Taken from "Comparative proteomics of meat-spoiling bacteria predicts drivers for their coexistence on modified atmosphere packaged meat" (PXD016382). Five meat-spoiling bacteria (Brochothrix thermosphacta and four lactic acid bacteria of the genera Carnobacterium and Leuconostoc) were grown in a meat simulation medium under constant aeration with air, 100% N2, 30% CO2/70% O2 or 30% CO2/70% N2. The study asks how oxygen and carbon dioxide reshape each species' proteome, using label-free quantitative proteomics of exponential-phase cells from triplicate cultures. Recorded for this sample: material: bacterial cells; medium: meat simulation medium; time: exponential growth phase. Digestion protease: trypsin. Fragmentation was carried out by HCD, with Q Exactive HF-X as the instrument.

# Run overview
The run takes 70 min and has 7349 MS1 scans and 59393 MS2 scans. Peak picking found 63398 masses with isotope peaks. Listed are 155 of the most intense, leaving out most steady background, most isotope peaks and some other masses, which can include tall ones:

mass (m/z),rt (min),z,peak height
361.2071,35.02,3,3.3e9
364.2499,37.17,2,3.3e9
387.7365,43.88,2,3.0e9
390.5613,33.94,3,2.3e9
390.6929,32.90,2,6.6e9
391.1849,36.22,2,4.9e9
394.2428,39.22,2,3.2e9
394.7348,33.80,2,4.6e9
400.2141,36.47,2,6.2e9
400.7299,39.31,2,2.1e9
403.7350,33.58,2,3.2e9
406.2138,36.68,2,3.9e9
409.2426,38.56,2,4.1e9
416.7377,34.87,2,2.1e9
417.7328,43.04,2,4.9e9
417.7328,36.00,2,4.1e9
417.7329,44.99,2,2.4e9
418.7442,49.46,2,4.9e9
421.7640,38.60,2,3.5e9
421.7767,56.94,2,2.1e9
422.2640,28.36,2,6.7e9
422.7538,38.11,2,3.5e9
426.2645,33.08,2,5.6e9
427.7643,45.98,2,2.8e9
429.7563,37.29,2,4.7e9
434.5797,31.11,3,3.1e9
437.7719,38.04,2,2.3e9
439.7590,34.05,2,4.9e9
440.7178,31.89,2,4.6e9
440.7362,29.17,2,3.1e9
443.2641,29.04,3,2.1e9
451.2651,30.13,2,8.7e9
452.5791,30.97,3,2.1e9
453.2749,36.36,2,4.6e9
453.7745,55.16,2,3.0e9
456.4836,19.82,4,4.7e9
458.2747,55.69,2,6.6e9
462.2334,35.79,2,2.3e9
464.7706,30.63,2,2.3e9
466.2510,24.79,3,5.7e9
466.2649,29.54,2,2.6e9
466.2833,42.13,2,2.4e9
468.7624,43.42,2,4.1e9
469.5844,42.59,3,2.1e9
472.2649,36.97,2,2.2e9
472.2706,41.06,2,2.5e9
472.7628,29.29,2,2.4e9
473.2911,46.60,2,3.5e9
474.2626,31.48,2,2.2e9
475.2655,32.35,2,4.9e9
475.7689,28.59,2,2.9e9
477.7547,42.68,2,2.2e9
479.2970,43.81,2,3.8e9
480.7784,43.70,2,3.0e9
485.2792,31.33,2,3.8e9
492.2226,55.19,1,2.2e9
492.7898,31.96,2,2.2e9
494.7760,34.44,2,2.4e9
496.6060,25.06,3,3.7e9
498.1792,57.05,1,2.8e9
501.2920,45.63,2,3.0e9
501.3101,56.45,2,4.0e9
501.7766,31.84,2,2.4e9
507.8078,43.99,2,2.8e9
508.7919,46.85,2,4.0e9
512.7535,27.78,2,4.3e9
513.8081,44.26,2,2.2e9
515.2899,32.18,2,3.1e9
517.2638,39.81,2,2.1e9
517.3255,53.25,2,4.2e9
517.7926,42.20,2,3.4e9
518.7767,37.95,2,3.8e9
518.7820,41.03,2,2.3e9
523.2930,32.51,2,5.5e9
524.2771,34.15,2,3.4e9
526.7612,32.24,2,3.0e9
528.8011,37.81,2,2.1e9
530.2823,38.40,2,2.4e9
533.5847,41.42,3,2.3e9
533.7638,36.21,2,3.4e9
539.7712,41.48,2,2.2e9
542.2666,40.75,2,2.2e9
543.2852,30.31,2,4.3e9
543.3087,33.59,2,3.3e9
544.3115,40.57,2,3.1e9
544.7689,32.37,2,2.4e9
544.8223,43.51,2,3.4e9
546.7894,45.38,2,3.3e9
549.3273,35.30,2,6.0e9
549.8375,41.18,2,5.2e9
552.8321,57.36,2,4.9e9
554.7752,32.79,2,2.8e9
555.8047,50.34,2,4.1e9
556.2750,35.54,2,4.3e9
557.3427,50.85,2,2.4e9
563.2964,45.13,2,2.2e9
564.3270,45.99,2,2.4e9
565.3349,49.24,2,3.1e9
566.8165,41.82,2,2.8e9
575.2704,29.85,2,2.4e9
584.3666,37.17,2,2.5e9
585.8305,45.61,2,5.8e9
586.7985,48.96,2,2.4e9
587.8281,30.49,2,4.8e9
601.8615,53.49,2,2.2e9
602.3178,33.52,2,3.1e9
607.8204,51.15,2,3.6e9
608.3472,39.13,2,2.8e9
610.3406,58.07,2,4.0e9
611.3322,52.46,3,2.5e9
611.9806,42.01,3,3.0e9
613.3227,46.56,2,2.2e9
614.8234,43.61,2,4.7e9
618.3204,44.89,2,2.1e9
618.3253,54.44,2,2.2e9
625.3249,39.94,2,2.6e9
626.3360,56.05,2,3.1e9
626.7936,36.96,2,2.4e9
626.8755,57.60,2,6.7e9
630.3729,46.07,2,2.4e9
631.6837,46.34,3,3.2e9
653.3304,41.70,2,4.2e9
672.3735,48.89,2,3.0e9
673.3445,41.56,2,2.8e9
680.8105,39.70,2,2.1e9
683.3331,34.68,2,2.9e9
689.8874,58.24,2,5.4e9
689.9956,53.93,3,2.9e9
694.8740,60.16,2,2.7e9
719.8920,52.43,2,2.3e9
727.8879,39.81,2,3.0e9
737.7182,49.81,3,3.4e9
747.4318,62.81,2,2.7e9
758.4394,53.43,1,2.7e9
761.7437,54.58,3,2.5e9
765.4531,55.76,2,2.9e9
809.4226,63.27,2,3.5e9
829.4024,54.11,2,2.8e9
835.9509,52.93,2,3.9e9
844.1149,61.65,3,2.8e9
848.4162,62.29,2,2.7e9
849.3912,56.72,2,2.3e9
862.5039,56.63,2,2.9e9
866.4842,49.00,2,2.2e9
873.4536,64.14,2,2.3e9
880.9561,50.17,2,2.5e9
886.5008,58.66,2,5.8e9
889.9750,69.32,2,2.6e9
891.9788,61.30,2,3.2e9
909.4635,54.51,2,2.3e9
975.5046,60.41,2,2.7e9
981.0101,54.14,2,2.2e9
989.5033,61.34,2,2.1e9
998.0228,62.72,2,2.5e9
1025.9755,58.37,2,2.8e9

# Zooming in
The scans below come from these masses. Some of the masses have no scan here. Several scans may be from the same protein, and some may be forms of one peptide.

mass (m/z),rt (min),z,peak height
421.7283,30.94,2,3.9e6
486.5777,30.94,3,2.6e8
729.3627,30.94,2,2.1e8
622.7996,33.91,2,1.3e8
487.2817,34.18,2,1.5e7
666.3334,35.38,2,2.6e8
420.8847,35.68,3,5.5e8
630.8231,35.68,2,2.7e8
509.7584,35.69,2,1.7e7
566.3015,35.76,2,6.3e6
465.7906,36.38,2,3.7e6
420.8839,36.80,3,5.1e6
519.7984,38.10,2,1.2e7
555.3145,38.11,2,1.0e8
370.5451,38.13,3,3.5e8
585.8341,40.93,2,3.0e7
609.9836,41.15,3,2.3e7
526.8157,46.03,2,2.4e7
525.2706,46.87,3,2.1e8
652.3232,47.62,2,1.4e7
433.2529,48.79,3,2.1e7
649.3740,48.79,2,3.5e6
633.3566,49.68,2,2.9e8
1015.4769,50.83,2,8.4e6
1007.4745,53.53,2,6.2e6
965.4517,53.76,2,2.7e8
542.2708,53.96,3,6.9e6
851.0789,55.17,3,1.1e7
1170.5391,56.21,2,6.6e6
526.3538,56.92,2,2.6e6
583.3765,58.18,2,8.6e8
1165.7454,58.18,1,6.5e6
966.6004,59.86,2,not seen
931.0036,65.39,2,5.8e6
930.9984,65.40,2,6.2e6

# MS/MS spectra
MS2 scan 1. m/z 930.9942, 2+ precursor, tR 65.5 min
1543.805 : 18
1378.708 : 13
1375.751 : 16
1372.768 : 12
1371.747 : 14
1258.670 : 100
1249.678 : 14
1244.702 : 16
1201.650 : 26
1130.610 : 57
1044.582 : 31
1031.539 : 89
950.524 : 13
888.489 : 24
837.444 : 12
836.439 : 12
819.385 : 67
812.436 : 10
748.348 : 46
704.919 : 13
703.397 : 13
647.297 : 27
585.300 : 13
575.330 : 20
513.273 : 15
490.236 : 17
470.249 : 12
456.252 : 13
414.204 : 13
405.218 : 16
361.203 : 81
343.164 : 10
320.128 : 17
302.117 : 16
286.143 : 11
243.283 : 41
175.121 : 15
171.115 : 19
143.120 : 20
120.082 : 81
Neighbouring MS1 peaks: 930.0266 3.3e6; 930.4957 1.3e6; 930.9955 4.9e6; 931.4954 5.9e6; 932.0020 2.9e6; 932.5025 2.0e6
Fragment annotation: {"y1 +R": 175.121, "y2 +W": 361.203, "y5 +GND": 647.297, "y6 +T": 748.348, "y7 +A": 819.385, "y9 +VL": 1031.539, "y10 +V": 1130.610, "y11 +A": 1201.650, "y12 +G": 1258.670, "y13 +I": 1371.747, "y15 +N[+0.9840]G": 1543.805, "b2 +GL": 171.115, "b5 +FN[+0.9840]G": 490.236, "b9-H2O": 812.436, "a2": 143.120, "internal-N[+0.9840]GI": 286.143, "internal-DW": 302.117, "internal-FN[+0.9840]G": 320.128, "internal-N[+0.9840]GIG": 343.164, "F immonium": 120.082}
Peptide call: GLFN[+0.9840]GIGAVVLATGNDWR
Probability correct: 98%
From: 3-hydroxy-3-methylglutaryl coenzyme A reductase (C122C_0765, A0A9Q3SW67)

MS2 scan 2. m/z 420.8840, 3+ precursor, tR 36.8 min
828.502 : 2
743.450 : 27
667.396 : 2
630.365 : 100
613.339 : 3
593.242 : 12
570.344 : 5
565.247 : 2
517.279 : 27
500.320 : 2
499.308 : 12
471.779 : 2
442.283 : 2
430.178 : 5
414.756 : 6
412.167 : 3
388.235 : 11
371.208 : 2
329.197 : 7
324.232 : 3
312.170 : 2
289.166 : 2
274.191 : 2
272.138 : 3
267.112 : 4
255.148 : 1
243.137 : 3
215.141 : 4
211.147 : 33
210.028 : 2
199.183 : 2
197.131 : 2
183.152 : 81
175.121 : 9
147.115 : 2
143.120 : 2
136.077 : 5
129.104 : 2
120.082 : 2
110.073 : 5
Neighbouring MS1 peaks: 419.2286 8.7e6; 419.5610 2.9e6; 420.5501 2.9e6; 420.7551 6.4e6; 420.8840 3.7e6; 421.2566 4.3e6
Fragment annotation: {"y1 +R": 175.121, "y3 +GP": 329.197, "y4 +L": 442.283, "y5 +G": 499.308, "y6 +A": 570.344, "y7 +P": 667.396, "b2 +HE": 267.112, "b3 +Y": 430.178, "b4 +Y": 593.242, "y2-NH3": 255.148, "y3-NH3": 312.170, "b3-H2O": 412.167, "a4": 565.247, "H immonium": 110.073, "Y immonium": 136.077}
Peptide call: HEYYPAGLGPR picked at isotope +1
Probability correct: 90%
From: Ribosomal RNA small subunit methyltransferase E (C122C_1222, A0A9Q3SWY0)

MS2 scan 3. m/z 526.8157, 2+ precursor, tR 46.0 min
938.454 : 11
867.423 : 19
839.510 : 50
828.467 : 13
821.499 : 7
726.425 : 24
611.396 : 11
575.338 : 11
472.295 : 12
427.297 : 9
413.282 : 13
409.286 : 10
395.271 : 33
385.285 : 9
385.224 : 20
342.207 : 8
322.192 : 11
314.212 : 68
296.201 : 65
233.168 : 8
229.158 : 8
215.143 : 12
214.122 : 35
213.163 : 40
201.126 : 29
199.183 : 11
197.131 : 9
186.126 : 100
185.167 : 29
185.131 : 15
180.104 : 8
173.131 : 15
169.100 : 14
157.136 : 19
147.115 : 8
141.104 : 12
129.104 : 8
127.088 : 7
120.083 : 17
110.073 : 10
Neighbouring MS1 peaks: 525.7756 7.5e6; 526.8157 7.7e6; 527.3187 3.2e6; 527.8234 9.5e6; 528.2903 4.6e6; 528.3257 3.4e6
Fragment annotation: {"y1 +K": 147.115, "y3 +HT": 385.224, "y5 +II": 611.396, "y6 +D": 726.425, "y7 +L": 839.510, "b2 +NV": 214.122, "y1-H2O": 129.104, "y7-H2O": 821.499, "a2": 186.126, "internal-LDI": 342.207, "H immonium": 110.073}
Peptide call: NVLDIIHTK
Probability correct: 99%
From: 3-hydroxy-3-methylglutaryl coenzyme A reductase (C122C_0765, A0A9Q3SW67)

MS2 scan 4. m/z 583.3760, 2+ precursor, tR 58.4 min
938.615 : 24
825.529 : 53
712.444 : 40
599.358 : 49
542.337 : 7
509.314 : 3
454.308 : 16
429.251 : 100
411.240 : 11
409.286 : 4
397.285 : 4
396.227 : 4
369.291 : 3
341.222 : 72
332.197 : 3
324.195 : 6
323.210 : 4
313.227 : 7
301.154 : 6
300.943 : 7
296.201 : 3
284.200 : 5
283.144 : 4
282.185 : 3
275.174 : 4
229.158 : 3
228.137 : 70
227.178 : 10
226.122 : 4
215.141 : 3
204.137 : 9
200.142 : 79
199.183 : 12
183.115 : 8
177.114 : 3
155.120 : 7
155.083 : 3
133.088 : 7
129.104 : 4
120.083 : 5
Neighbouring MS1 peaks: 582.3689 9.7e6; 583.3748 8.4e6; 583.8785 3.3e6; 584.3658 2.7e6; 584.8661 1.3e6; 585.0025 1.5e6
Fragment annotation: {"y2 +GK": 204.137, "y3 +A": 275.174, "y4 +G": 332.197, "y5 +P": 429.251, "y6 +L": 542.337, "y7 +G": 599.358, "y8 +L": 712.444, "y9 +L": 825.529, "y10 +I": 938.615, "b2 +NL": 228.137, "b3 +I": 341.222, "b4 +L": 454.308, "y1-H2O": 129.104, "b3-H2O": 323.210, "b3-NH3": 324.195, "a2": 200.142, "a3": 313.227, "internal-PG": 155.083, "internal-LI-CO": 199.183, "internal-PGA": 226.122, "internal-LI": 227.178, "internal-PGAG": 283.144, "internal-LLG": 284.200, "internal-ILLG": 397.285}
Peptide call: NLILLGLPGAGK
Probability correct: 99%
From: Adenylate kinase (adk, A0A9Q3SUR8)

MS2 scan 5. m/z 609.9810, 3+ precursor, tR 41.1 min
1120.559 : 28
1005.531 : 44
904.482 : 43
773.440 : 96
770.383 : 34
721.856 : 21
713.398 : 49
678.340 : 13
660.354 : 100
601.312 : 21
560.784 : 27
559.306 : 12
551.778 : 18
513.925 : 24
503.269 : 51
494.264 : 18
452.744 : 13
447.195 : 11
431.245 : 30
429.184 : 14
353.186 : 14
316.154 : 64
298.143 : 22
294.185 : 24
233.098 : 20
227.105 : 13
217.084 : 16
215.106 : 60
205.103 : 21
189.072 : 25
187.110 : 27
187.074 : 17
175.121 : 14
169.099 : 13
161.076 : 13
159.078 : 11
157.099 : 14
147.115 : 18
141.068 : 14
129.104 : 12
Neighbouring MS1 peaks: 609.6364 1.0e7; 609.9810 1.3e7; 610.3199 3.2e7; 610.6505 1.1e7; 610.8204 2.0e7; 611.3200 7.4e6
Fragment annotation: {"y1 +K": 147.115, "y8++": 494.264, "y12++": 713.398, "b2 +AD": 187.074, "y1-H2O": 129.104, "a2": 159.078}
Peptide call: ADDTPEVIDNRLEVNK
Probability correct: 90%
From: Adenylate kinase (adk, A0A9Q3SUR8)

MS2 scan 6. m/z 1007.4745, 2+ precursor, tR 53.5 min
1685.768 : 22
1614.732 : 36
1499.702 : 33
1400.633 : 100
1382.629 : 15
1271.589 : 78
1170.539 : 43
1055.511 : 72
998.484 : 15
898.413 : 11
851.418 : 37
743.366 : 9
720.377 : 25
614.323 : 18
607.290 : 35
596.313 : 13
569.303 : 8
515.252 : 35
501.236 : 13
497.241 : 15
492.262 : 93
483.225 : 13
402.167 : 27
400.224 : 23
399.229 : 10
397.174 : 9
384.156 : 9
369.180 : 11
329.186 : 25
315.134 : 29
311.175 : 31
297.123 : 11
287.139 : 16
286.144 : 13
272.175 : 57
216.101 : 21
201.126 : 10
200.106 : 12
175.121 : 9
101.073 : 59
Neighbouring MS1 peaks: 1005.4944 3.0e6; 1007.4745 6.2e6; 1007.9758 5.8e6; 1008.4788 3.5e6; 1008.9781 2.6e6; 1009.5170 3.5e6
Fragment annotation: {"y1 +R": 175.121, "y2 +P": 272.175, "y4 +GY": 492.262, "y5 +D": 607.290, "y6 +L": 720.377, "y7 +M": 851.418, "y8 +F": 998.484, "y9 +G": 1055.511, "y10 +D": 1170.539, "y11 +T": 1271.589, "y12 +E": 1400.633, "y13 +V": 1499.702, "y14 +D": 1614.732, "y15 +A": 1685.768, "b2 +LS": 201.126, "b3 +Q": 329.186, "b4 +A": 400.224, "b5 +D": 515.252, "b6 +V": 614.323, "b7 +E": 743.366, "y12-H2O": 1382.629, "y16-H2O++": 898.413, "b3-H2O": 311.175, "b5-H2O": 497.241, "b6-H2O": 596.313, "internal-QA": 200.106, "internal-SQ": 216.101, "internal-ADV": 286.144, "internal-SQA": 287.139, "internal-QAD": 315.134, "internal-SQAD": 402.167, "Q immonium": 101.073}
Peptide call: LSQADVETDGFMLDGYPR
Probability correct: 99%
From: Adenylate kinase (adk, A0A9Q3SUR8)

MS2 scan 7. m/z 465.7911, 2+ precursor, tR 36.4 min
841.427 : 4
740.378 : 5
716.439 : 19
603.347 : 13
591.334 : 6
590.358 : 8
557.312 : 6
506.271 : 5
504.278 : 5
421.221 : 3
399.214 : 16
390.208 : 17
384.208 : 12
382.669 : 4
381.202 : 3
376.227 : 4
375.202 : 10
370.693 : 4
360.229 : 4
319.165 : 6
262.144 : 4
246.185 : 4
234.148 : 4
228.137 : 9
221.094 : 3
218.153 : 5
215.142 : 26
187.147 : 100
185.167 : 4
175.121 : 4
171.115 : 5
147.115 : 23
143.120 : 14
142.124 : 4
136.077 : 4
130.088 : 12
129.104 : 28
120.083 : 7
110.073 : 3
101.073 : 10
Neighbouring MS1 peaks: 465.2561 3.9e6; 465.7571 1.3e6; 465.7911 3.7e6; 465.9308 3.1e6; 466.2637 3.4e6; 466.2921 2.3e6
Fragment annotation: {"y1 +K": 147.115, "y5": 590.358, "b2 +LN": 228.137, "y1-NH3": 130.088}
Peptide call: LNIDLSKK
Probability correct: 25%
Other candidates: TLEKVNVK (20%); QVLSDLKK (15%)
Different peptides fit this precursor.

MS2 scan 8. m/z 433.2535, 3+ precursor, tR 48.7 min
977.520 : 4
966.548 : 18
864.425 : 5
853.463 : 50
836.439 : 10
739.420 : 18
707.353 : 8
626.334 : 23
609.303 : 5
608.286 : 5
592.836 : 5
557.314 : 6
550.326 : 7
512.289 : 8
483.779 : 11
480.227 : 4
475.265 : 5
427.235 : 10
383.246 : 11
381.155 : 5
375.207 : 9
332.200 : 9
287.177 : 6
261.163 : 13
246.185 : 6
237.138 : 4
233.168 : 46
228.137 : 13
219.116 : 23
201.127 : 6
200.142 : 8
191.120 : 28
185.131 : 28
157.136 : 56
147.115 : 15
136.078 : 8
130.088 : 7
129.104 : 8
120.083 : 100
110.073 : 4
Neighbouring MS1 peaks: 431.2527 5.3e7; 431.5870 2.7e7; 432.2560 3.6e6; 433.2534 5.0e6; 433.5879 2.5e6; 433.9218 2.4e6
Fragment annotation: {"y1 +K": 147.115, "y2 +V": 246.185, "y3 +H": 383.246, "y4 +E": 512.289, "y5 +N": 626.334, "y6 +L": 739.420, "y7 +N": 853.463, "y7++": 427.235, "y8 +L": 966.548, "y8++": 483.779, "y9++ +F": 557.314, "y10++ +A": 592.836, "b2 +LA": 185.131, "b3 +F": 332.200, "y1-H2O": 129.104, "y1-NH3": 130.088, "y5-NH3": 609.303, "y7-NH3": 836.439, "y8-NH3++": 475.265, "a2": 157.136, "internal-AF-CO": 191.120, "internal-LN-CO": 200.142, "internal-AF": 219.116, "internal-LN": 228.137, "internal-FL-CO": 233.168, "internal-HV": 237.138, "internal-FL": 261.163, "internal-FLN": 375.207, "internal-NEH": 381.155, "internal-NEHV": 480.227, "H immonium": 110.073, "F immonium": 120.083}
Peptide call: LAFLNLNEHVK
Probability correct: 99%
From: 3-hydroxy-3-methylglutaryl coenzyme A reductase (C122C_0765, A0A9Q3SW67)

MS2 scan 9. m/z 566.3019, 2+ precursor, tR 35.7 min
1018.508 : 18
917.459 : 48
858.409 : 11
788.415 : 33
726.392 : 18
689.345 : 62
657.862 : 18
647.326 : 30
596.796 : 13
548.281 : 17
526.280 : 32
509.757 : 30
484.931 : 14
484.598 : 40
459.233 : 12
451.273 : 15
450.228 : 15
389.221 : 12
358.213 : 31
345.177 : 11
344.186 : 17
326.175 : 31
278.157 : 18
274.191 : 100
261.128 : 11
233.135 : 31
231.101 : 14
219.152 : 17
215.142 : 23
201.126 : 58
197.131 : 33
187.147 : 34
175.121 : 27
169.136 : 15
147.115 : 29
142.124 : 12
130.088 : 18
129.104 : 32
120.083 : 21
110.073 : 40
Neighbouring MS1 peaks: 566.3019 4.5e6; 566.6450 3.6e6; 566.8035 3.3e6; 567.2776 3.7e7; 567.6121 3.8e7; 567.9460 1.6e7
Fragment annotation: {"y1 +R": 175.121, "y2 +V": 274.191, "y3 +D": 389.221, "y4 +H": 526.280, "y5 +Y": 689.345, "y5++": 345.177, "y6 +V": 788.415, "y7 +E": 917.459, "y7++": 459.233, "y8 +T": 1018.508, "y8++": 509.757, "b2 +LT": 215.142, "b3 +E": 344.186, "b7": 858.409, "y7-H2O++": 450.228, "b2-H2O": 197.131, "b3-H2O": 326.175, "a2": 187.147, "internal-TE": 231.101, "H immonium": 110.073}
Peptide call: LTEVYHDVR
Probability correct: 99%
From: Adenylate kinase (adk, A0A9Q3SUR8)

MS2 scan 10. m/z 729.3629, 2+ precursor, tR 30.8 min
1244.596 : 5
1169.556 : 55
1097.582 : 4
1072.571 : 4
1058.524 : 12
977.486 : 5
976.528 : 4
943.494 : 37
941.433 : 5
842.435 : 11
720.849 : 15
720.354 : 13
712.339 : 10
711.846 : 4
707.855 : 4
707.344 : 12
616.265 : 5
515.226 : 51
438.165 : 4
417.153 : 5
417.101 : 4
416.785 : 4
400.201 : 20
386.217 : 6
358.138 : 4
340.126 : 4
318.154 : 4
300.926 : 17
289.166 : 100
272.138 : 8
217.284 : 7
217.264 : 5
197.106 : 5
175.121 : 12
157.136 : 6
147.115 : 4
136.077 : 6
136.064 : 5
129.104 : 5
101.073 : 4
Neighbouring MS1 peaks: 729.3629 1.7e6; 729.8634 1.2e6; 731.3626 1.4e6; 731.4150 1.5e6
Fragment annotation: {"y1 +R": 175.121, "y2 +N": 289.166, "y7": 842.435, "y8 +T": 943.494, "y9 +D": 1058.524, "y11 +AD": 1244.596, "b4": 400.201, "b5 +D": 515.226, "b6 +T": 616.265, "b9 +PEV": 941.433, "b11 +ID": 1169.556, "y2-NH3": 272.138, "b2-NH3": 197.106, "prec-H2O++": 720.354, "prec-NH3++": 720.849}
Peptide call: GRADDTPEVIDNR
Probability correct: 99%
From: Adenylate kinase (adk, A0A9Q3SUR8)

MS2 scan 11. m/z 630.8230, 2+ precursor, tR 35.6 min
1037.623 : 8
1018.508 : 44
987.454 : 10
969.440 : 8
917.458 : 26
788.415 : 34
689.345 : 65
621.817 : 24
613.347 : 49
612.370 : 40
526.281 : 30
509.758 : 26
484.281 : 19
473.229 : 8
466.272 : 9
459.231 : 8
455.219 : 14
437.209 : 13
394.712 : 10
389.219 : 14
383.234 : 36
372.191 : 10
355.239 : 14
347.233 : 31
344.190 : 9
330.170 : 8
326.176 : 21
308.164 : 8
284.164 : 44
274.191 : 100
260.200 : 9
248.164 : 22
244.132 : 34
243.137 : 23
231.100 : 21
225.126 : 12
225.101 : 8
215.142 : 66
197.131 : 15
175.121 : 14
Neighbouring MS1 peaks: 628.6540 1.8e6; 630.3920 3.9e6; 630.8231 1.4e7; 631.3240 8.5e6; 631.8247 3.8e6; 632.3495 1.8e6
Compared with scan 9, this peptide measures about 129.04 Da heavier. The peaks in common include scan 9's y3, y4, y5, y6, y7, y7++, y8 and y8++. Moved by the same mass: scan 9's b2 to 344.190 (b3 here), b3 to 473.229 (b4 here), b7 to 987.454 (b8 here).
Fragment annotation: {"y1 +R": 175.121, "y2 +V": 274.191, "y3 +D": 389.219, "y4 +H": 526.281, "y5 +Y": 689.345, "y6 +V": 788.415, "y6++": 394.712, "y7 +E": 917.458, "y7++": 459.231, "y8 +T": 1018.508, "y8++": 509.758, "b2 +EL": 243.137, "b3 +T": 344.190, "b4 +E": 473.229, "b8": 987.454, "y3-NH3": 372.191, "b2-H2O": 225.126, "b3-H2O": 326.176, "b4-H2O": 455.219, "b8-H2O": 969.440, "a2": 215.142, "prec-H2O++": 621.817, "internal-TE": 231.100, "internal-TEV": 330.170}
Peptide call: ELTEVYHDVR
Probability correct: 99%
From: Adenylate kinase (adk, A0A9Q3SUR8)

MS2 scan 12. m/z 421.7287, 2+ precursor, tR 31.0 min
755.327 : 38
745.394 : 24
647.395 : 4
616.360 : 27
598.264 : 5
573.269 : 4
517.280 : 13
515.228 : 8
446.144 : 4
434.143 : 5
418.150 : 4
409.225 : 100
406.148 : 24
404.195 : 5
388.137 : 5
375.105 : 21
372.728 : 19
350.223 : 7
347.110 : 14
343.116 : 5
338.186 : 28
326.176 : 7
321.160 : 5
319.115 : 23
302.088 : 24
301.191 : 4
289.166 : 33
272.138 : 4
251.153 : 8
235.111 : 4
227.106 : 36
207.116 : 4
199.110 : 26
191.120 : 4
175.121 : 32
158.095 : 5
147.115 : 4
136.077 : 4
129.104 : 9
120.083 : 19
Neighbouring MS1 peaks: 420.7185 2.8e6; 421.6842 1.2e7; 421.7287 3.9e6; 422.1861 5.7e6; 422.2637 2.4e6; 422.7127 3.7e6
Fragment annotation: {"y1 +R": 175.121, "y2 +N": 289.166, "y3 +D": 404.195, "y4 +I": 517.280, "y6 +EV": 745.394, "b2 +PE": 227.106, "b3 +V": 326.176, "y1-NH3": 158.095, "y2-NH3": 272.138, "a2": 199.110}
Peptide call: PEVIDNR
Probability correct: 99%
From: Adenylate kinase (adk, A0A9Q3SUR8)

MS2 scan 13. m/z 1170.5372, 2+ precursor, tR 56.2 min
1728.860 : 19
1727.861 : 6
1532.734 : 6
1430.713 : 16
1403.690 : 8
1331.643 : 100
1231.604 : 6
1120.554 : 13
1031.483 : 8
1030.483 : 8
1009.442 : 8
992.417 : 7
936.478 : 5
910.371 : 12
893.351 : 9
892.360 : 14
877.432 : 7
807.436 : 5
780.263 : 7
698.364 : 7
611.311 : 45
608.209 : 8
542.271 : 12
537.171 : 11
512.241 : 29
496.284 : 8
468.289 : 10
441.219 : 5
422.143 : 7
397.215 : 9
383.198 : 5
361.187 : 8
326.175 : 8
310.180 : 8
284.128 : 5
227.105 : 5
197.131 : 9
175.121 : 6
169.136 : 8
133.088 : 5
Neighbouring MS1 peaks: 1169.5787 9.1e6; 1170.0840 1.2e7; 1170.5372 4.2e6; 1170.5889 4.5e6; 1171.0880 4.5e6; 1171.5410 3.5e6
Fragment annotation: {"y1 +R": 175.121, "y3 +AD": 361.187, "y8": 877.432, "y12": 1331.643, "y13 +V": 1430.713, "b8": 910.371, "b9 +V": 1009.442, "b3-H2O": 422.143, "b4-H2O": 537.171, "b5-H2O": 608.209, "b7-NH3": 780.263, "b8-H2O": 892.360, "b8-NH3": 893.351, "b9-NH3": 992.417, "internal-VP-CO": 169.136, "internal-VP": 197.131}
Peptide call: EYM[+15.9949]DAGNLVPDEITNAMVADR
Probability correct: 90%
From: Adenylate kinase (adk, A0A9Q3SUR8)

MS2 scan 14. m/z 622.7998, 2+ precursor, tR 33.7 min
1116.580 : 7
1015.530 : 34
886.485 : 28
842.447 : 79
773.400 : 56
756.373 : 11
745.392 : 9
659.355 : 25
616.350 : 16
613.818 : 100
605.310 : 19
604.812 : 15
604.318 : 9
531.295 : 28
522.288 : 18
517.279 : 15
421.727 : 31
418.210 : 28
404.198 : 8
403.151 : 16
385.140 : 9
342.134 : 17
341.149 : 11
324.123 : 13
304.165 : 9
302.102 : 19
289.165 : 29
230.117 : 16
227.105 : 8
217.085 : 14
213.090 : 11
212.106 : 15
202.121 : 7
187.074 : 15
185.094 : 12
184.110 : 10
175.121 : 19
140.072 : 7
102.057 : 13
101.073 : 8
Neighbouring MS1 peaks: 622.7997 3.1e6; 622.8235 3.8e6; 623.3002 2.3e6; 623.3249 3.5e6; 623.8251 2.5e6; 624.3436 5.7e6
Relative to scan 10, the neutral mass is about 213.13 Da lighter. The peaks in common include that scan's y1, y2 and y7. Moved by the same mass: scan 10's b4 to 187.074 (b2 here), b5 to 302.102 (b3 here).
Fragment annotation: {"y1 +R": 175.121, "y2 +N": 289.165, "y3 +D": 404.198, "y4 +I": 517.279, "y5 +V": 616.350, "y6 +E": 745.392, "y7 +P": 842.447, "y7++": 421.727, "b2 +AD": 187.074, "b3 +D": 302.102, "b4 +T": 403.151, "b4-H2O": 385.140, "E immonium": 102.057}
Peptide call: ADDTPEVIDNR
Probability correct: 99%
From: Adenylate kinase (adk, A0A9Q3SUR8)
Probable co-eluting peptide: QTELNQLNER [z=2] - b2 230.117, y2 304.165, y3 418.210, y4 531.295, y5 659.355, y6 773.400, y7 886.485, y8 1015.530, y9 1116.580

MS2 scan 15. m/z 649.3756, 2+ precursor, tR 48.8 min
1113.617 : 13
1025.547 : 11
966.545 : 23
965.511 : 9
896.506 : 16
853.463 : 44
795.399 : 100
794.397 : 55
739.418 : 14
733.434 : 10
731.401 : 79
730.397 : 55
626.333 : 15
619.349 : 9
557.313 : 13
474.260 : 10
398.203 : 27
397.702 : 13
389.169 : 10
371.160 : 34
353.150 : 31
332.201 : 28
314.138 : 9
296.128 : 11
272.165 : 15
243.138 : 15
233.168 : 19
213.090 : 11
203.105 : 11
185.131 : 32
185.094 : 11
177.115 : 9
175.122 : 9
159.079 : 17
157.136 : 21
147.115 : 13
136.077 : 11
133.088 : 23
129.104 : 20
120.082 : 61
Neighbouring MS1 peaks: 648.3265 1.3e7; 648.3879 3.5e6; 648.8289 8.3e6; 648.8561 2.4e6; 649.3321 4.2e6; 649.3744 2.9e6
Same neutral mass as scan 8, in a different charge state and at about the same time. The peaks in common include that scan's b2, b3, y1, y5, y6, y7, y8 and y9++.
Fragment annotation: {"y1 +K": 147.115, "y5": 626.333, "y6 +L": 739.418, "y7 +N": 853.463, "y8 +L": 966.545, "y9 +F": 1113.617, "y9++": 557.313, "b2 +LA": 185.131, "b3 +F": 332.201, "y1-H2O": 129.104, "a2": 157.136, "F immonium": 120.082}
Peptide call: LAFLNLNEHVK
Probability correct: 99%
From: 3-hydroxy-3-methylglutaryl coenzyme A reductase (C122C_0765, A0A9Q3SW67)

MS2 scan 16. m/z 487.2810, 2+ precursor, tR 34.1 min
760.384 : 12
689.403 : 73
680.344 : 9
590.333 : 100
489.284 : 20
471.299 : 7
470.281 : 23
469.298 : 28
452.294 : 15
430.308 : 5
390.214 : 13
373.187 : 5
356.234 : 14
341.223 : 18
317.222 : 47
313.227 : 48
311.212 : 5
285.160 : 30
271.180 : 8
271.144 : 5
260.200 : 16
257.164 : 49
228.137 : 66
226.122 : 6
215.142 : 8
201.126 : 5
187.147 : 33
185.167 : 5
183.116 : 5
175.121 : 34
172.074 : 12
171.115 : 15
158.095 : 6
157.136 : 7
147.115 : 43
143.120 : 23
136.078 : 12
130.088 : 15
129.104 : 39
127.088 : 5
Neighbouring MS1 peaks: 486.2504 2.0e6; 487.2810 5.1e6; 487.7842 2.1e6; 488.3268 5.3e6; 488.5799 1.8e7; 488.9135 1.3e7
Fragment annotation: {"y1 +R": 175.121, "y3 +NT": 390.214, "y4 +V": 489.284, "y5 +T": 590.333, "y6 +V": 689.403, "b3 +GGG": 172.074, "b4 +L": 285.160, "y1-NH3": 158.095, "y3-NH3": 373.187, "a4": 257.164, "internal-GGL": 228.137}
Peptide call: GGGLVTVNTR
Probability correct: 99%
From: 3-hydroxy-3-methylglutaryl coenzyme A reductase (C122C_0765, A0A9Q3SW67)

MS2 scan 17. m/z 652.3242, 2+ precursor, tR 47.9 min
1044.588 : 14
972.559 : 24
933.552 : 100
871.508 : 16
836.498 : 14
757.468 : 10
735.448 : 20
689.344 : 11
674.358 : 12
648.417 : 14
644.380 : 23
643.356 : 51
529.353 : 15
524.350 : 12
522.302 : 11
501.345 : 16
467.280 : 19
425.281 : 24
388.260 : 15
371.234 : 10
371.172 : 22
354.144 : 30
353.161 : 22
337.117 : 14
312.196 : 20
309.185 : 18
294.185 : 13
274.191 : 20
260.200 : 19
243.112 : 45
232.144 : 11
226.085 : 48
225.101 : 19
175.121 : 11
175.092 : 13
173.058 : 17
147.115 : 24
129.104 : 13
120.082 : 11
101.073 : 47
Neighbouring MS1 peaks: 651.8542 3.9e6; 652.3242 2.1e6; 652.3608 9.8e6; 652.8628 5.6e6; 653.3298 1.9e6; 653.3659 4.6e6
Fragment annotation: none made
Peptide call: unidentified

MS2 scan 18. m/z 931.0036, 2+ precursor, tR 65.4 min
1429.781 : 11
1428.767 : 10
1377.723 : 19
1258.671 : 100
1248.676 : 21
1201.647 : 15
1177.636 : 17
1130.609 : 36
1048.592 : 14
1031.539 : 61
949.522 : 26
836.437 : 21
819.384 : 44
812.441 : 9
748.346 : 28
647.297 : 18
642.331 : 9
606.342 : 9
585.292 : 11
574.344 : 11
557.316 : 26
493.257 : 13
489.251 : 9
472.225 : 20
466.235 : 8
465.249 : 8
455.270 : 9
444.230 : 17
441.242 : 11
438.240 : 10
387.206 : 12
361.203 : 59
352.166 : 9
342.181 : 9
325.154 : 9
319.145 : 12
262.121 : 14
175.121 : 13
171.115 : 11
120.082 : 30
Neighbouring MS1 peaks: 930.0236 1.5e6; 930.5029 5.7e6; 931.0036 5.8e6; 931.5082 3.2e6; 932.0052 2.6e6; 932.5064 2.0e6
Fragment annotation: {"y1 +R": 175.121, "y2 +W": 361.203, "y5 +GND": 647.297, "y6 +T": 748.346, "y7 +A": 819.384, "y9 +VL": 1031.539, "y10 +V": 1130.609, "y11 +A": 1201.647, "y12 +G": 1258.671, "y14 +GI": 1428.767, "b2 +GL": 171.115, "b5 +FNG": 489.251, "y16-H2O++": 836.437, "b5-NH3": 472.225, "b7-NH3": 642.331, "b9-NH3": 812.441, "internal-FN": 262.121, "internal-FNG": 319.145, "internal-NGIG": 342.181, "F immonium": 120.082, "y14 isotope": 1429.781}
Peptide call: GLFNGIGAVVLATGNDWR picked at isotope +1
Probability correct: 98%
From: 3-hydroxy-3-methylglutaryl coenzyme A reductase (C122C_0765, A0A9Q3SW67)

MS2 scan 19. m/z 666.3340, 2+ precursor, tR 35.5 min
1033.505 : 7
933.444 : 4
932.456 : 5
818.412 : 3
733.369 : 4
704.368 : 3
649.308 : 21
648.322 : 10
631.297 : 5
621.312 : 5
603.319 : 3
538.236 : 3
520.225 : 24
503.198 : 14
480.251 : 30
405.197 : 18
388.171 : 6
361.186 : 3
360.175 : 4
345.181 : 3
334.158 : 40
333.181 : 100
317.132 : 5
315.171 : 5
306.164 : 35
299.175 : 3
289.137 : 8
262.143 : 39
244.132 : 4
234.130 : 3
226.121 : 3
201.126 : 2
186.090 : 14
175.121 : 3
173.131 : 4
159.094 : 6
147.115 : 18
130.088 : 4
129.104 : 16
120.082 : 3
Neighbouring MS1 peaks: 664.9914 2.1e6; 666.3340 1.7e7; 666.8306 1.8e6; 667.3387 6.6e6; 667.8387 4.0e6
Fragment annotation: {"y1 +R": 175.121, "y3 +GE": 361.186, "y5 +EL": 603.319, "y6 +T": 704.368, "y7 +N": 818.412, "y8 +N": 932.456, "y9 +T": 1033.505, "b2 +AN": 186.090, "b3 +L": 299.175}
Peptide call: ANLTNNTELGER
Probability correct: 90%
From: Adenylate kinase (adk, A0A9Q3SUR8)

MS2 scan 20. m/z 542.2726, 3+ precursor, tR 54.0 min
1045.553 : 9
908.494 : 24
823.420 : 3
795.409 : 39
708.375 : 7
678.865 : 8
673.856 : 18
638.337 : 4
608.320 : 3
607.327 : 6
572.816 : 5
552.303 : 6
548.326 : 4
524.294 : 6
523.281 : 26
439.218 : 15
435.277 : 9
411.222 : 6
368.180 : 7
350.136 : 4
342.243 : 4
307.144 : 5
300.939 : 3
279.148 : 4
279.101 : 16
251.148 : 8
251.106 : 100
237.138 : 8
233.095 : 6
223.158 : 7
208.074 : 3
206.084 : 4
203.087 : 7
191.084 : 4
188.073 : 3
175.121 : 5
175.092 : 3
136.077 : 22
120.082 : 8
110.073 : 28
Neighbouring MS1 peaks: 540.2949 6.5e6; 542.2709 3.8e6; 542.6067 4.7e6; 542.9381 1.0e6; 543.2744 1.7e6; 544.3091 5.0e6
Fragment annotation: {"y1 +R": 175.121, "y3 +IF": 435.277, "y5 +GD": 607.327, "y6 +T": 708.375, "y7 +S": 795.409, "y8 +I": 908.494, "y9 +H": 1045.553, "y9++": 523.281, "y10++ +V": 572.816, "y11++ +M": 638.337, "y12++ +A": 673.856, "b2 +DY": 279.101, "b3 +A": 350.136, "a2": 251.106, "internal-AM-CO": 175.092, "internal-AM": 203.087, "internal-VH": 237.138, "internal-MVH": 368.180, "internal-AMVH": 439.218, "H immonium": 110.073, "F immonium": 120.082, "Y immonium": 136.077}
Peptide call: DYAMVHISTGDIFR
Probability correct: 99%
From: Adenylate kinase (adk, A0A9Q3SUR8)

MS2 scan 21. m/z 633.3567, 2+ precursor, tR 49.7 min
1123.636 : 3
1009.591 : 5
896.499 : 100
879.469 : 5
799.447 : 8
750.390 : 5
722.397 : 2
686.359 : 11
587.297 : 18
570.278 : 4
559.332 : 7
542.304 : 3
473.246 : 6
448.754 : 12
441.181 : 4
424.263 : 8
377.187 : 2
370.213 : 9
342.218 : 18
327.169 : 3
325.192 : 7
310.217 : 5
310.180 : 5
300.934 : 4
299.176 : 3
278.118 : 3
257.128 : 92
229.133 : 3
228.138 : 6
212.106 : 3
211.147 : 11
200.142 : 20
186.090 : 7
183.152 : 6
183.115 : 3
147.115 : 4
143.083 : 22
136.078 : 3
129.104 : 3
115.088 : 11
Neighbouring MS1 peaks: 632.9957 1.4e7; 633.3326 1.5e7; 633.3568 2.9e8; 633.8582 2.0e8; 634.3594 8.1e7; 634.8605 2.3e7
Fragment annotation: {"y1 +K": 147.115, "y2 +Y": 310.180, "y3 +Y": 473.246, "y5 +VN": 686.359, "y6 +L": 799.447, "y7 +P": 896.499, "y7++": 448.754, "y8 +L": 1009.591, "y9 +N": 1123.636, "b2 +AA": 143.083, "b3 +N": 257.128, "b4 +L": 370.213, "y1-H2O": 129.104, "y7-NH3": 879.469, "a2": 115.088, "a3": 229.133, "a4": 342.218, "internal-LP-CO": 183.152, "internal-AN": 186.090, "internal-NL-CO": 200.142, "internal-LP": 211.147, "internal-NL": 228.138, "internal-NY": 278.118, "internal-ANL": 299.176, "internal-PLV": 310.217, "internal-NLP": 325.192, "internal-VNY": 377.187, "internal-PLVN": 424.263, "internal-NYY": 441.181, "internal-PLVNYY": 750.390, "Y immonium": 136.078}
Peptide call: AANLPLVNYYK
Probability correct: 99%
From: Adenylate kinase (adk, A0A9Q3SUR8)

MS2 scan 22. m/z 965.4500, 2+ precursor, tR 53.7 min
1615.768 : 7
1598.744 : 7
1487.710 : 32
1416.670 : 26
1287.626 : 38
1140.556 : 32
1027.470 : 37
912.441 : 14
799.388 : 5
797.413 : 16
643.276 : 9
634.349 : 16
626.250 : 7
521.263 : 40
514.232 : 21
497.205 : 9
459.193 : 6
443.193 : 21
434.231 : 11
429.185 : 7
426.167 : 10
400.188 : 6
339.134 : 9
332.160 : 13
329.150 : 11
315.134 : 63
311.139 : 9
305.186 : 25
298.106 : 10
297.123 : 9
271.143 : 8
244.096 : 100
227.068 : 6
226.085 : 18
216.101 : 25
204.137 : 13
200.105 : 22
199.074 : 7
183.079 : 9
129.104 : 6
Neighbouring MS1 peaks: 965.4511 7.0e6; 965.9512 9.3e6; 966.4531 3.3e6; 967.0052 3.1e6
Fragment annotation: {"y2 +GK": 204.137, "y3 +T": 305.186, "y4 +E": 434.231, "y5 +S": 521.263, "y6 +L": 634.349, "y7 +Y": 797.413, "y8 +D": 912.441, "y9 +D": 1027.470, "y10 +L": 1140.556, "y11 +F": 1287.626, "y12 +E": 1416.670, "y13 +A": 1487.710, "y14 +Q": 1615.768, "b2 +NE": 244.096, "b3 +A": 315.134, "b4 +Q": 443.193, "b5 +A": 514.232, "b6 +E": 643.276, "y1-H2O": 129.104, "y14-NH3": 1598.744, "y14-H2O++": 799.388, "b2-H2O": 226.085, "b2-NH3": 227.068, "b3-H2O": 297.123, "b3-NH3": 298.106, "b4-NH3": 426.167, "b5-NH3": 497.205, "b6-NH3": 626.250, "a2": 216.101, "internal-AQ": 200.105, "internal-AQA": 271.143, "internal-EAQ-H2O": 311.139, "internal-EAQ": 329.150, "internal-EAQA": 400.188}
Peptide call: NEAQAEFLDDYLSETGK
Probability correct: 99%
From: Adenylate kinase (adk, A0A9Q3SUR8)

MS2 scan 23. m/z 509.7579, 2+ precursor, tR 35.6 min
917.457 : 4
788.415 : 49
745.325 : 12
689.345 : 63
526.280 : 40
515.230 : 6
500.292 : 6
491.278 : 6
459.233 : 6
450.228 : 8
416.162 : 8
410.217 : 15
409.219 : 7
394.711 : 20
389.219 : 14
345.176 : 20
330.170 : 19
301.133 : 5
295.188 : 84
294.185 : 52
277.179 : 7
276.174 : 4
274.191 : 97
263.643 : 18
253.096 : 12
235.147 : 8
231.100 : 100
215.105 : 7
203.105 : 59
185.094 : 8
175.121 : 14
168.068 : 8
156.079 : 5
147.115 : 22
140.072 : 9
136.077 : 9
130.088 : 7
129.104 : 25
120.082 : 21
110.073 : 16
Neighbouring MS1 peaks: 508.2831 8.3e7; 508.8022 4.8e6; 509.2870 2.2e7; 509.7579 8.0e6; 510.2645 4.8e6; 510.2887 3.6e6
Against scan 9, this peptide measures about 113.09 Da lighter. Recurring here: scan 9's y2, y3, y4, y5, y5++, y6, y7 and y7++. Moved by the same mass: scan 9's b3 to 231.100 (b2 here), b7 to 745.325 (b6 here).
Fragment annotation: {"y1 +R": 175.121, "y2 +V": 274.191, "y3 +D": 389.219, "y4 +H": 526.280, "y4++": 263.643, "y5 +Y": 689.345, "y5++": 345.176, "y6 +V": 788.415, "y6++": 394.711, "y7 +E": 917.457, "y7++": 459.233, "b2 +TE": 231.100, "b3 +V": 330.170, "b6 +YHD": 745.325, "y7-H2O++": 450.228, "a2": 203.105, "internal-DV": 215.105, "internal-HD": 253.096, "internal-YH": 301.133, "internal-YHD": 416.162, "internal-VYHD": 515.230, "H immonium": 110.073, "Y immonium": 136.077}
Peptide call: TEVYHDVR
Probability correct: 99%
From: Adenylate kinase (adk, A0A9Q3SUR8)

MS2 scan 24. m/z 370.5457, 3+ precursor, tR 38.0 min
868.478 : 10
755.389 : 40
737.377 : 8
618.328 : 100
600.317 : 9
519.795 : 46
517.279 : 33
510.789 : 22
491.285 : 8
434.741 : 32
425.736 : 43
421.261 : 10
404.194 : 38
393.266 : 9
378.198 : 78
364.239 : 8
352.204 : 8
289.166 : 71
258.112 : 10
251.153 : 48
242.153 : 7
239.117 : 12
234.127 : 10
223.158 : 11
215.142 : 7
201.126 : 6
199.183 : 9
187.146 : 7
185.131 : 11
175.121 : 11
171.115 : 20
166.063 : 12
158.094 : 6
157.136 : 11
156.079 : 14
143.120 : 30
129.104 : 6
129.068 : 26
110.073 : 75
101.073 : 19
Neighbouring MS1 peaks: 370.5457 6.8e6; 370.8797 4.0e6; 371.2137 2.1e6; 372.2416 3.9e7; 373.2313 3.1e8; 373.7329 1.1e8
Fragment annotation: {"y1 +R": 175.121, "y3 +GG": 289.166, "y4 +D": 404.194, "y5 +I": 517.279, "y6 +T": 618.328, "y7 +H": 755.389, "y7++": 378.198, "y8 +L": 868.478, "y8++": 434.741, "y9++ +I": 491.285, "y10++ +G": 519.795, "b2 +AG": 129.068, "b3 +I": 242.153, "y1-NH3": 158.094, "y6-H2O": 600.317, "y7-H2O": 737.377, "y8-H2O++": 425.736, "y10-H2O++": 510.789, "a2": 101.073, "internal-GI-CO": 143.120, "internal-GI": 171.115, "internal-TI-CO": 187.146, "internal-TI": 215.142, "internal-LH-CO": 223.158, "internal-HT": 239.117, "internal-LH": 251.153, "internal-LHT": 352.204, "internal-ILH": 364.239, "internal-GILH": 421.261, "H immonium": 110.073}
Peptide call: AGILHTIDGGR
Probability correct: 99%
From: Adenylate kinase (adk, A0A9Q3SUR8)

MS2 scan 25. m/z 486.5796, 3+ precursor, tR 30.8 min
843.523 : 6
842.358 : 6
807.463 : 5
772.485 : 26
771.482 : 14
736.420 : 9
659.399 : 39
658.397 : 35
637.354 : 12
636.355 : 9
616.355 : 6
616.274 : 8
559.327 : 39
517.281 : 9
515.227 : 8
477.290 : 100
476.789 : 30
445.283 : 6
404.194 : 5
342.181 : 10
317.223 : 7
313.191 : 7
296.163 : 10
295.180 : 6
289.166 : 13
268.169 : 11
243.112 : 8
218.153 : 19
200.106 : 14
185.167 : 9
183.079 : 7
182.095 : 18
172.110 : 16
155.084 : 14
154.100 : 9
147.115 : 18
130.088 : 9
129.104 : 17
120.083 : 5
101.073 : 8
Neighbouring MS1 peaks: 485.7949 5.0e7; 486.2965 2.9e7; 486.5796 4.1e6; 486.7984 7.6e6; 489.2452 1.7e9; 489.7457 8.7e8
The same neutral mass as scan 10, in a different charge state and at about the same time. The peaks in common include that scan's b5, b6 and y2.
Fragment annotation: {"y2 +NR": 289.166, "y3 +D": 404.194, "y4 +I": 517.281, "y5 +V": 616.355, "b5": 515.227, "b6 +T": 616.274}
Peptide call: GRADDTPEVIDNR
Probability correct: 90%
From: Adenylate kinase (adk, A0A9Q3SUR8)
Probable co-eluting peptide: QAIVNQVAK [z=2] - y1 147.115, b2 200.106, y2 218.153, b3 313.191, y3 317.223, y4 445.283, y5 559.327, y6 658.397, y7 771.482

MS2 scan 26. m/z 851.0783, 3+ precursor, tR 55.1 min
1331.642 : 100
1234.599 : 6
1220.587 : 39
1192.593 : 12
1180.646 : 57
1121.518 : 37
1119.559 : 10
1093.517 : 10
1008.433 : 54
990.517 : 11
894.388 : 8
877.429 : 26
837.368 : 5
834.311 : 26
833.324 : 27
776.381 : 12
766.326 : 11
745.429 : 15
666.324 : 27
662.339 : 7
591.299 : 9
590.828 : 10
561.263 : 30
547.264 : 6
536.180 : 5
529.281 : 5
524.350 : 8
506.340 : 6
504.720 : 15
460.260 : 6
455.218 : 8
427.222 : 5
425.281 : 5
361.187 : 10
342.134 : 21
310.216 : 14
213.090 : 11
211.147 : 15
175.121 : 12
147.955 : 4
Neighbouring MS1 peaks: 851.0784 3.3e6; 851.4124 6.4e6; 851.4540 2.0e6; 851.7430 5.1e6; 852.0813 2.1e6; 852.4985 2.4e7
Compared with scan 13, this peptide measures about 211.15 Da heavier. Shared peaks include scan 13's y1, y3, y8 and y12. Moved by the same mass: that scan's b8 to 1121.518 (b10 here), b9 to 1220.587 (b11 here).
Fragment annotation: {"y1 +R": 175.121, "y3 +AD": 361.187, "y4 +V": 460.260, "y5 +M": 591.299, "y6 +A": 662.339, "y7 +N": 776.381, "y8 +T": 877.429, "y9 +I": 990.517, "y10 +E": 1119.559, "y11 +D": 1234.599, "y12 +P": 1331.642, "y12++": 666.324, "b6": 766.326, "b7 +A": 837.368, "b8 +G": 894.388, "b9 +N": 1008.433, "b9++": 504.720, "b10 +L": 1121.518, "b10++": 561.263, "b11 +V": 1220.587, "a10": 1093.517, "a11": 1192.593, "internal-PD": 213.090, "internal-LVP": 310.216, "internal-PDE": 342.134, "internal-PDEI": 455.218}
Peptide call: AREYMDAGNLVPDEITNAMVADR
Probability correct: 99%
From: Adenylate kinase (adk, A0A9Q3SUR8)

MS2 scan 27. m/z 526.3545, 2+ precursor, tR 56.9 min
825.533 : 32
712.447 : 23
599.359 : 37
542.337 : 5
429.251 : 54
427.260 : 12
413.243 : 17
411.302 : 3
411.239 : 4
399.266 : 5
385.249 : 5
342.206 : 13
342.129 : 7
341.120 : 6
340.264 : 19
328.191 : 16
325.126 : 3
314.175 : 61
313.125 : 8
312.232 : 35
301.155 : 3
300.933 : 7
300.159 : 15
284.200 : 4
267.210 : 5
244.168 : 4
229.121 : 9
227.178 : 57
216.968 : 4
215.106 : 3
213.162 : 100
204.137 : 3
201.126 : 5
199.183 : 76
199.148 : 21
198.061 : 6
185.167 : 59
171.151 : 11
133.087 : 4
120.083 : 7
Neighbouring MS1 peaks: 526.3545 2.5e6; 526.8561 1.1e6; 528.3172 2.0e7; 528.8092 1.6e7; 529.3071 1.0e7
Against scan 4, this peptide measures about 114.04 Da lighter. Recurring here: scan 4's y2, y5, y6, y7, y8 and y9. Shifted by that mass: scan 4's b3 to 227.178 (b2 here), b4 to 340.264 (b3 here).
Fragment annotation: {"y2 +GK": 204.137, "y5 +PGA": 429.251, "y6 +L": 542.337, "y7 +G": 599.359, "y8 +L": 712.447, "y9 +L": 825.533, "b2 +LI": 227.178, "b3 +L": 340.264, "a2": 199.183, "internal-LLG": 284.200}
Peptide call: LILLGLPGAGK
Probability correct: 99%
From: Adenylate kinase (adk, A0A9Q3SUR8)

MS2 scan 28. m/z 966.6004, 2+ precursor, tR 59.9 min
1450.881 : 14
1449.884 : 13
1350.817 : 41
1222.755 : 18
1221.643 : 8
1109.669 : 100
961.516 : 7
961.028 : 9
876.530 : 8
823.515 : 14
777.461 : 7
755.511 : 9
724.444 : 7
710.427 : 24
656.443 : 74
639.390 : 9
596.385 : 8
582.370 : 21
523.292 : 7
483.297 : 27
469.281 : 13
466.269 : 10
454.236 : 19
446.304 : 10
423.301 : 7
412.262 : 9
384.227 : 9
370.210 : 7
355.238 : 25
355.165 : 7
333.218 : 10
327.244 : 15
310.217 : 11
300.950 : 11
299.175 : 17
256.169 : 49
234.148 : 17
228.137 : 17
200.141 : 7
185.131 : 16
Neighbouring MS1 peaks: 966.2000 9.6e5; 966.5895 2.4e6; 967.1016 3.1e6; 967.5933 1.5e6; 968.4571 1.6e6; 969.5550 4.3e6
Fragment annotation: {"y2 +SK": 234.148, "y3 +V": 333.218, "y4 +L": 446.304, "y6 +PI": 656.443, "y7 +V": 755.511, "y10 +PQE": 1109.669, "y11 +L": 1222.755, "y13 +GA": 1350.817, "y14 +V": 1449.884, "b2 +AL": 185.131, "b3 +A": 256.169, "b4 +V": 355.238, "b5 +Q": 483.297, "b6 +V": 582.370, "b7 +G": 639.390, "b8 +A": 710.427, "b9 +L": 823.515, "b5-NH3": 466.269, "a4": 327.244, "internal-VQ-CO": 200.141, "internal-VQ": 228.137, "internal-AVQ": 299.175, "internal-VPI": 310.217, "internal-PQE": 355.165, "internal-VQVG": 384.227, "internal-LAVQ": 412.262, "internal-VPIL": 423.301, "internal-PQEV": 454.236, "y14 isotope": 1450.881}
Peptide call: ALAVQVGALPQEVPILVSK
Probability correct: 90%
From: 3-hydroxy-3-methylglutaryl coenzyme A reductase (C122C_0765, A0A9Q3SW67)

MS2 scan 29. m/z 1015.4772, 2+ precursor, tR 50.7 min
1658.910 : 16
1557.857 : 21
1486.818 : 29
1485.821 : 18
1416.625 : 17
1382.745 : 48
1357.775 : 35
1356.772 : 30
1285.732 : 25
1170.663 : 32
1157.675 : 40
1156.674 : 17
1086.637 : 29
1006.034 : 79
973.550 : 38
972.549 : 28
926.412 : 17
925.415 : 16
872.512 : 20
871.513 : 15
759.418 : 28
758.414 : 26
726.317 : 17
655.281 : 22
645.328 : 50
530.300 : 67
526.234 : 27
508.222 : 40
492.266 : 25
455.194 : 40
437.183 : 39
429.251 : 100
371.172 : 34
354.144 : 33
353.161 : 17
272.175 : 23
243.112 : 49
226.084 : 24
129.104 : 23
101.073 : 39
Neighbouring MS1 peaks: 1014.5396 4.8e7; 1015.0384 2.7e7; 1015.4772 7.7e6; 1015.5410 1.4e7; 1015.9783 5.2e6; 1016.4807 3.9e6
Against scan 6, the neutral mass is about 16.01 Da heavier. The peaks in common include scan 6's y2 and y4. Shifted by that mass: scan 6's y12 to 1416.625.
Fragment annotation: {"y2 +PR": 272.175, "y4 +GY": 492.266, "y12": 1416.625, "b7-NH3": 726.317}
Peptide call: LSQADVETDGFM[+15.9949]LDGYPR
Probability correct: 60%
From: Adenylate kinase (adk, A0A9Q3SUR8), if the peptide is right

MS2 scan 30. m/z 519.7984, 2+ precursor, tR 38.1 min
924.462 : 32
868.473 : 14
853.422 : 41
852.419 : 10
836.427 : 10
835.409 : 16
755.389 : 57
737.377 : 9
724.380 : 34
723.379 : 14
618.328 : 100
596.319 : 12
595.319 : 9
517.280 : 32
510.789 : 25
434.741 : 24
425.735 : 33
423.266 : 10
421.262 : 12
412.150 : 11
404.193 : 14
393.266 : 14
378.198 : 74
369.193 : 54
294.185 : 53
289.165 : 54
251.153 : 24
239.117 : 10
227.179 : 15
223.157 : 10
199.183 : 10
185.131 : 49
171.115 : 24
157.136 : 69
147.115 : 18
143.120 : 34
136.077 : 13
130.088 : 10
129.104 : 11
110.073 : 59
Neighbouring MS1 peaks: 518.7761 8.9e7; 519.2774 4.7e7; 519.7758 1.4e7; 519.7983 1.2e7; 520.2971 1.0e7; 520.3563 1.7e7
Against scan 24, the neutral mass is about 71.03 Da lighter. Shared peaks include scan 24's y3, y4, y5, y6, y7, y7++, y8 and y8++. Shifted by that mass: that scan's b3 to 171.115 (b2 here).
Fragment annotation: {"y3 +GGR": 289.165, "y4 +D": 404.193, "y5 +I": 517.280, "y6 +T": 618.328, "y7 +H": 755.389, "y7++": 378.198, "y8 +L": 868.473, "y8++": 434.741, "b2 +GI": 171.115, "b4 +LH": 421.262, "y7-H2O": 737.377, "y7-H2O++": 369.193, "y8-H2O++": 425.735, "a2": 143.120, "a4": 393.266, "prec-H2O++": 510.789, "internal-IL-CO": 199.183, "internal-LH-CO": 223.157, "internal-IL": 227.179, "internal-HT": 239.117, "internal-LH": 251.153, "H immonium": 110.073}
Peptide call: GILHTIDGGR
Probability correct: 99%
From: Adenylate kinase (adk, A0A9Q3SUR8)

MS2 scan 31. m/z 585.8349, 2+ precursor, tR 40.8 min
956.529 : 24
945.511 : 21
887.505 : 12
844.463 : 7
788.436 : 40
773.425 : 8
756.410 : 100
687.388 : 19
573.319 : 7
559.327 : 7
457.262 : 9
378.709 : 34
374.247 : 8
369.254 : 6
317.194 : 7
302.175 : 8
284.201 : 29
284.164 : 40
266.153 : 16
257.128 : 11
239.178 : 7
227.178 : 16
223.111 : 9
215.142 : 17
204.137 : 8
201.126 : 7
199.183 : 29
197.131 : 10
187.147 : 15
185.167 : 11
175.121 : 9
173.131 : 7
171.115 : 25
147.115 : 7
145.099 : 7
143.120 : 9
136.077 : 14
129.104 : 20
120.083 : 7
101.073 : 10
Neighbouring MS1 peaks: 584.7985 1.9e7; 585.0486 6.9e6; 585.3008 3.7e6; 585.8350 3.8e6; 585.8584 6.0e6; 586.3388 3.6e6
Fragment annotation: {"y1 +R": 175.121, "y3 +AA": 317.194, "y5++ +VD": 266.153, "y7 +PQ": 756.410, "y7++": 378.709, "y9 +SL": 956.529, "b2 +LT": 215.142, "b3 +S": 302.175, "b2-H2O": 197.131, "b3-H2O": 284.164, "a2": 187.147, "internal-SL-CO": 173.131, "internal-SL": 201.126, "Q immonium": 101.073}
Peptide call: LTSLPQVDAAR
Probability correct: 99%
From: 3-hydroxy-3-methylglutaryl coenzyme A reductase (C122C_0765, A0A9Q3SW67)
Probable co-eluting peptide: VALVTGAGQGIGK [z=2] - y1 147.115, b2 171.115, y2 204.137, b3 284.201, y4 374.247, y6 559.327, y8 687.388, y9 788.436, y10 887.505

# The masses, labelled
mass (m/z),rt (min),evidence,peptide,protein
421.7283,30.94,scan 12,PEVIDNR,adk
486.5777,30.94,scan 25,GRADDTPEVIDNR,adk
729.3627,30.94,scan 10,GRADDTPEVIDNR,adk
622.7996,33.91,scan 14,ADDTPEVIDNR,adk
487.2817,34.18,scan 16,GGGLVTVNTR,3-hydroxy-3-methylglutaryl coenzyme A reductase (A0A9Q3SW67)
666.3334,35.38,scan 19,ANLTNNTELGER,adk
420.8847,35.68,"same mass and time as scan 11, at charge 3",ELTEVYHDVR,adk
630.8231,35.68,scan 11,ELTEVYHDVR,adk
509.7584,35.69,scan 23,TEVYHDVR,adk
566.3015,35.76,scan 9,LTEVYHDVR,adk
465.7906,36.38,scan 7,LNIDLSKK (only a guess),-
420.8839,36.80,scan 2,HEYYPAGLGPR picked at isotope +1,Ribosomal RNA small subunit methyltransferase E (A0A9Q3SWY0)
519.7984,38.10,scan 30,GILHTIDGGR,adk
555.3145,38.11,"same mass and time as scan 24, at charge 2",AGILHTIDGGR,adk
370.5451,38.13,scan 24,AGILHTIDGGR,adk
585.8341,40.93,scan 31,LTSLPQVDAAR,3-hydroxy-3-methylglutaryl coenzyme A reductase (A0A9Q3SW67)
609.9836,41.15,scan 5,ADDTPEVIDNRLEVNK,adk
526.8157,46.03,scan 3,NVLDIIHTK,3-hydroxy-3-methylglutaryl coenzyme A reductase (A0A9Q3SW67)
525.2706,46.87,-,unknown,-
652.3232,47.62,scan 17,unknown,-
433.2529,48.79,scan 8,LAFLNLNEHVK,3-hydroxy-3-methylglutaryl coenzyme A reductase (A0A9Q3SW67)
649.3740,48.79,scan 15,LAFLNLNEHVK,3-hydroxy-3-methylglutaryl coenzyme A reductase (A0A9Q3SW67)
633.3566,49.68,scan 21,AANLPLVNYYK,adk
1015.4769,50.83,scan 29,LSQADVETDGFM[+15.9949]LDGYPR (uncertain),"adk, if the peptide is right"
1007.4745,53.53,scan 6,LSQADVETDGFMLDGYPR,adk
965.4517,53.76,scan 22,NEAQAEFLDDYLSETGK,adk
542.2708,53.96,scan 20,DYAMVHISTGDIFR,adk
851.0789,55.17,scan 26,AREYMDAGNLVPDEITNAMVADR,adk
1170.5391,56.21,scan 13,EYM[+15.9949]DAGNLVPDEITNAMVADR,adk
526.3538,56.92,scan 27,LILLGLPGAGK,adk
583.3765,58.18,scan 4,NLILLGLPGAGK,adk
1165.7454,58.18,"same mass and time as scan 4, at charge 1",NLILLGLPGAGK,adk
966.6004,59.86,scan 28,ALAVQVGALPQEVPILVSK,3-hydroxy-3-methylglutaryl coenzyme A reductase (A0A9Q3SW67)
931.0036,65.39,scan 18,GLFNGIGAVVLATGNDWR picked at isotope +1,3-hydroxy-3-methylglutaryl coenzyme A reductase (A0A9Q3SW67)
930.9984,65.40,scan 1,GLFN[+0.9840]GIGAVVLATGNDWR,3-hydroxy-3-methylglutaryl coenzyme A reductase (A0A9Q3SW67)

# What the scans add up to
- Scans 1, 3, 8, 15, 16, 18, 28 and 31: 6 peptides of 3-hydroxy-3-methylglutaryl coenzyme A reductase (C122C_0765, A0A9Q3SW67). These scans cover residues 14-24, 141-150, 246-263, 317-325 and 365-394 of its 404 residues.
- Scans 4, 5, 6, 9, 10, 11, 12, 13, 14, 19, 20, 21, 22, 23, 24, 25, 26, 27 and 30: 18 peptides of Adenylate kinase (adk, A0A9Q3SUR8). These scans cover residues 4-15, 25-108, 131-159 and 161-181 of its 187 residues. Scan 29 may belong here too.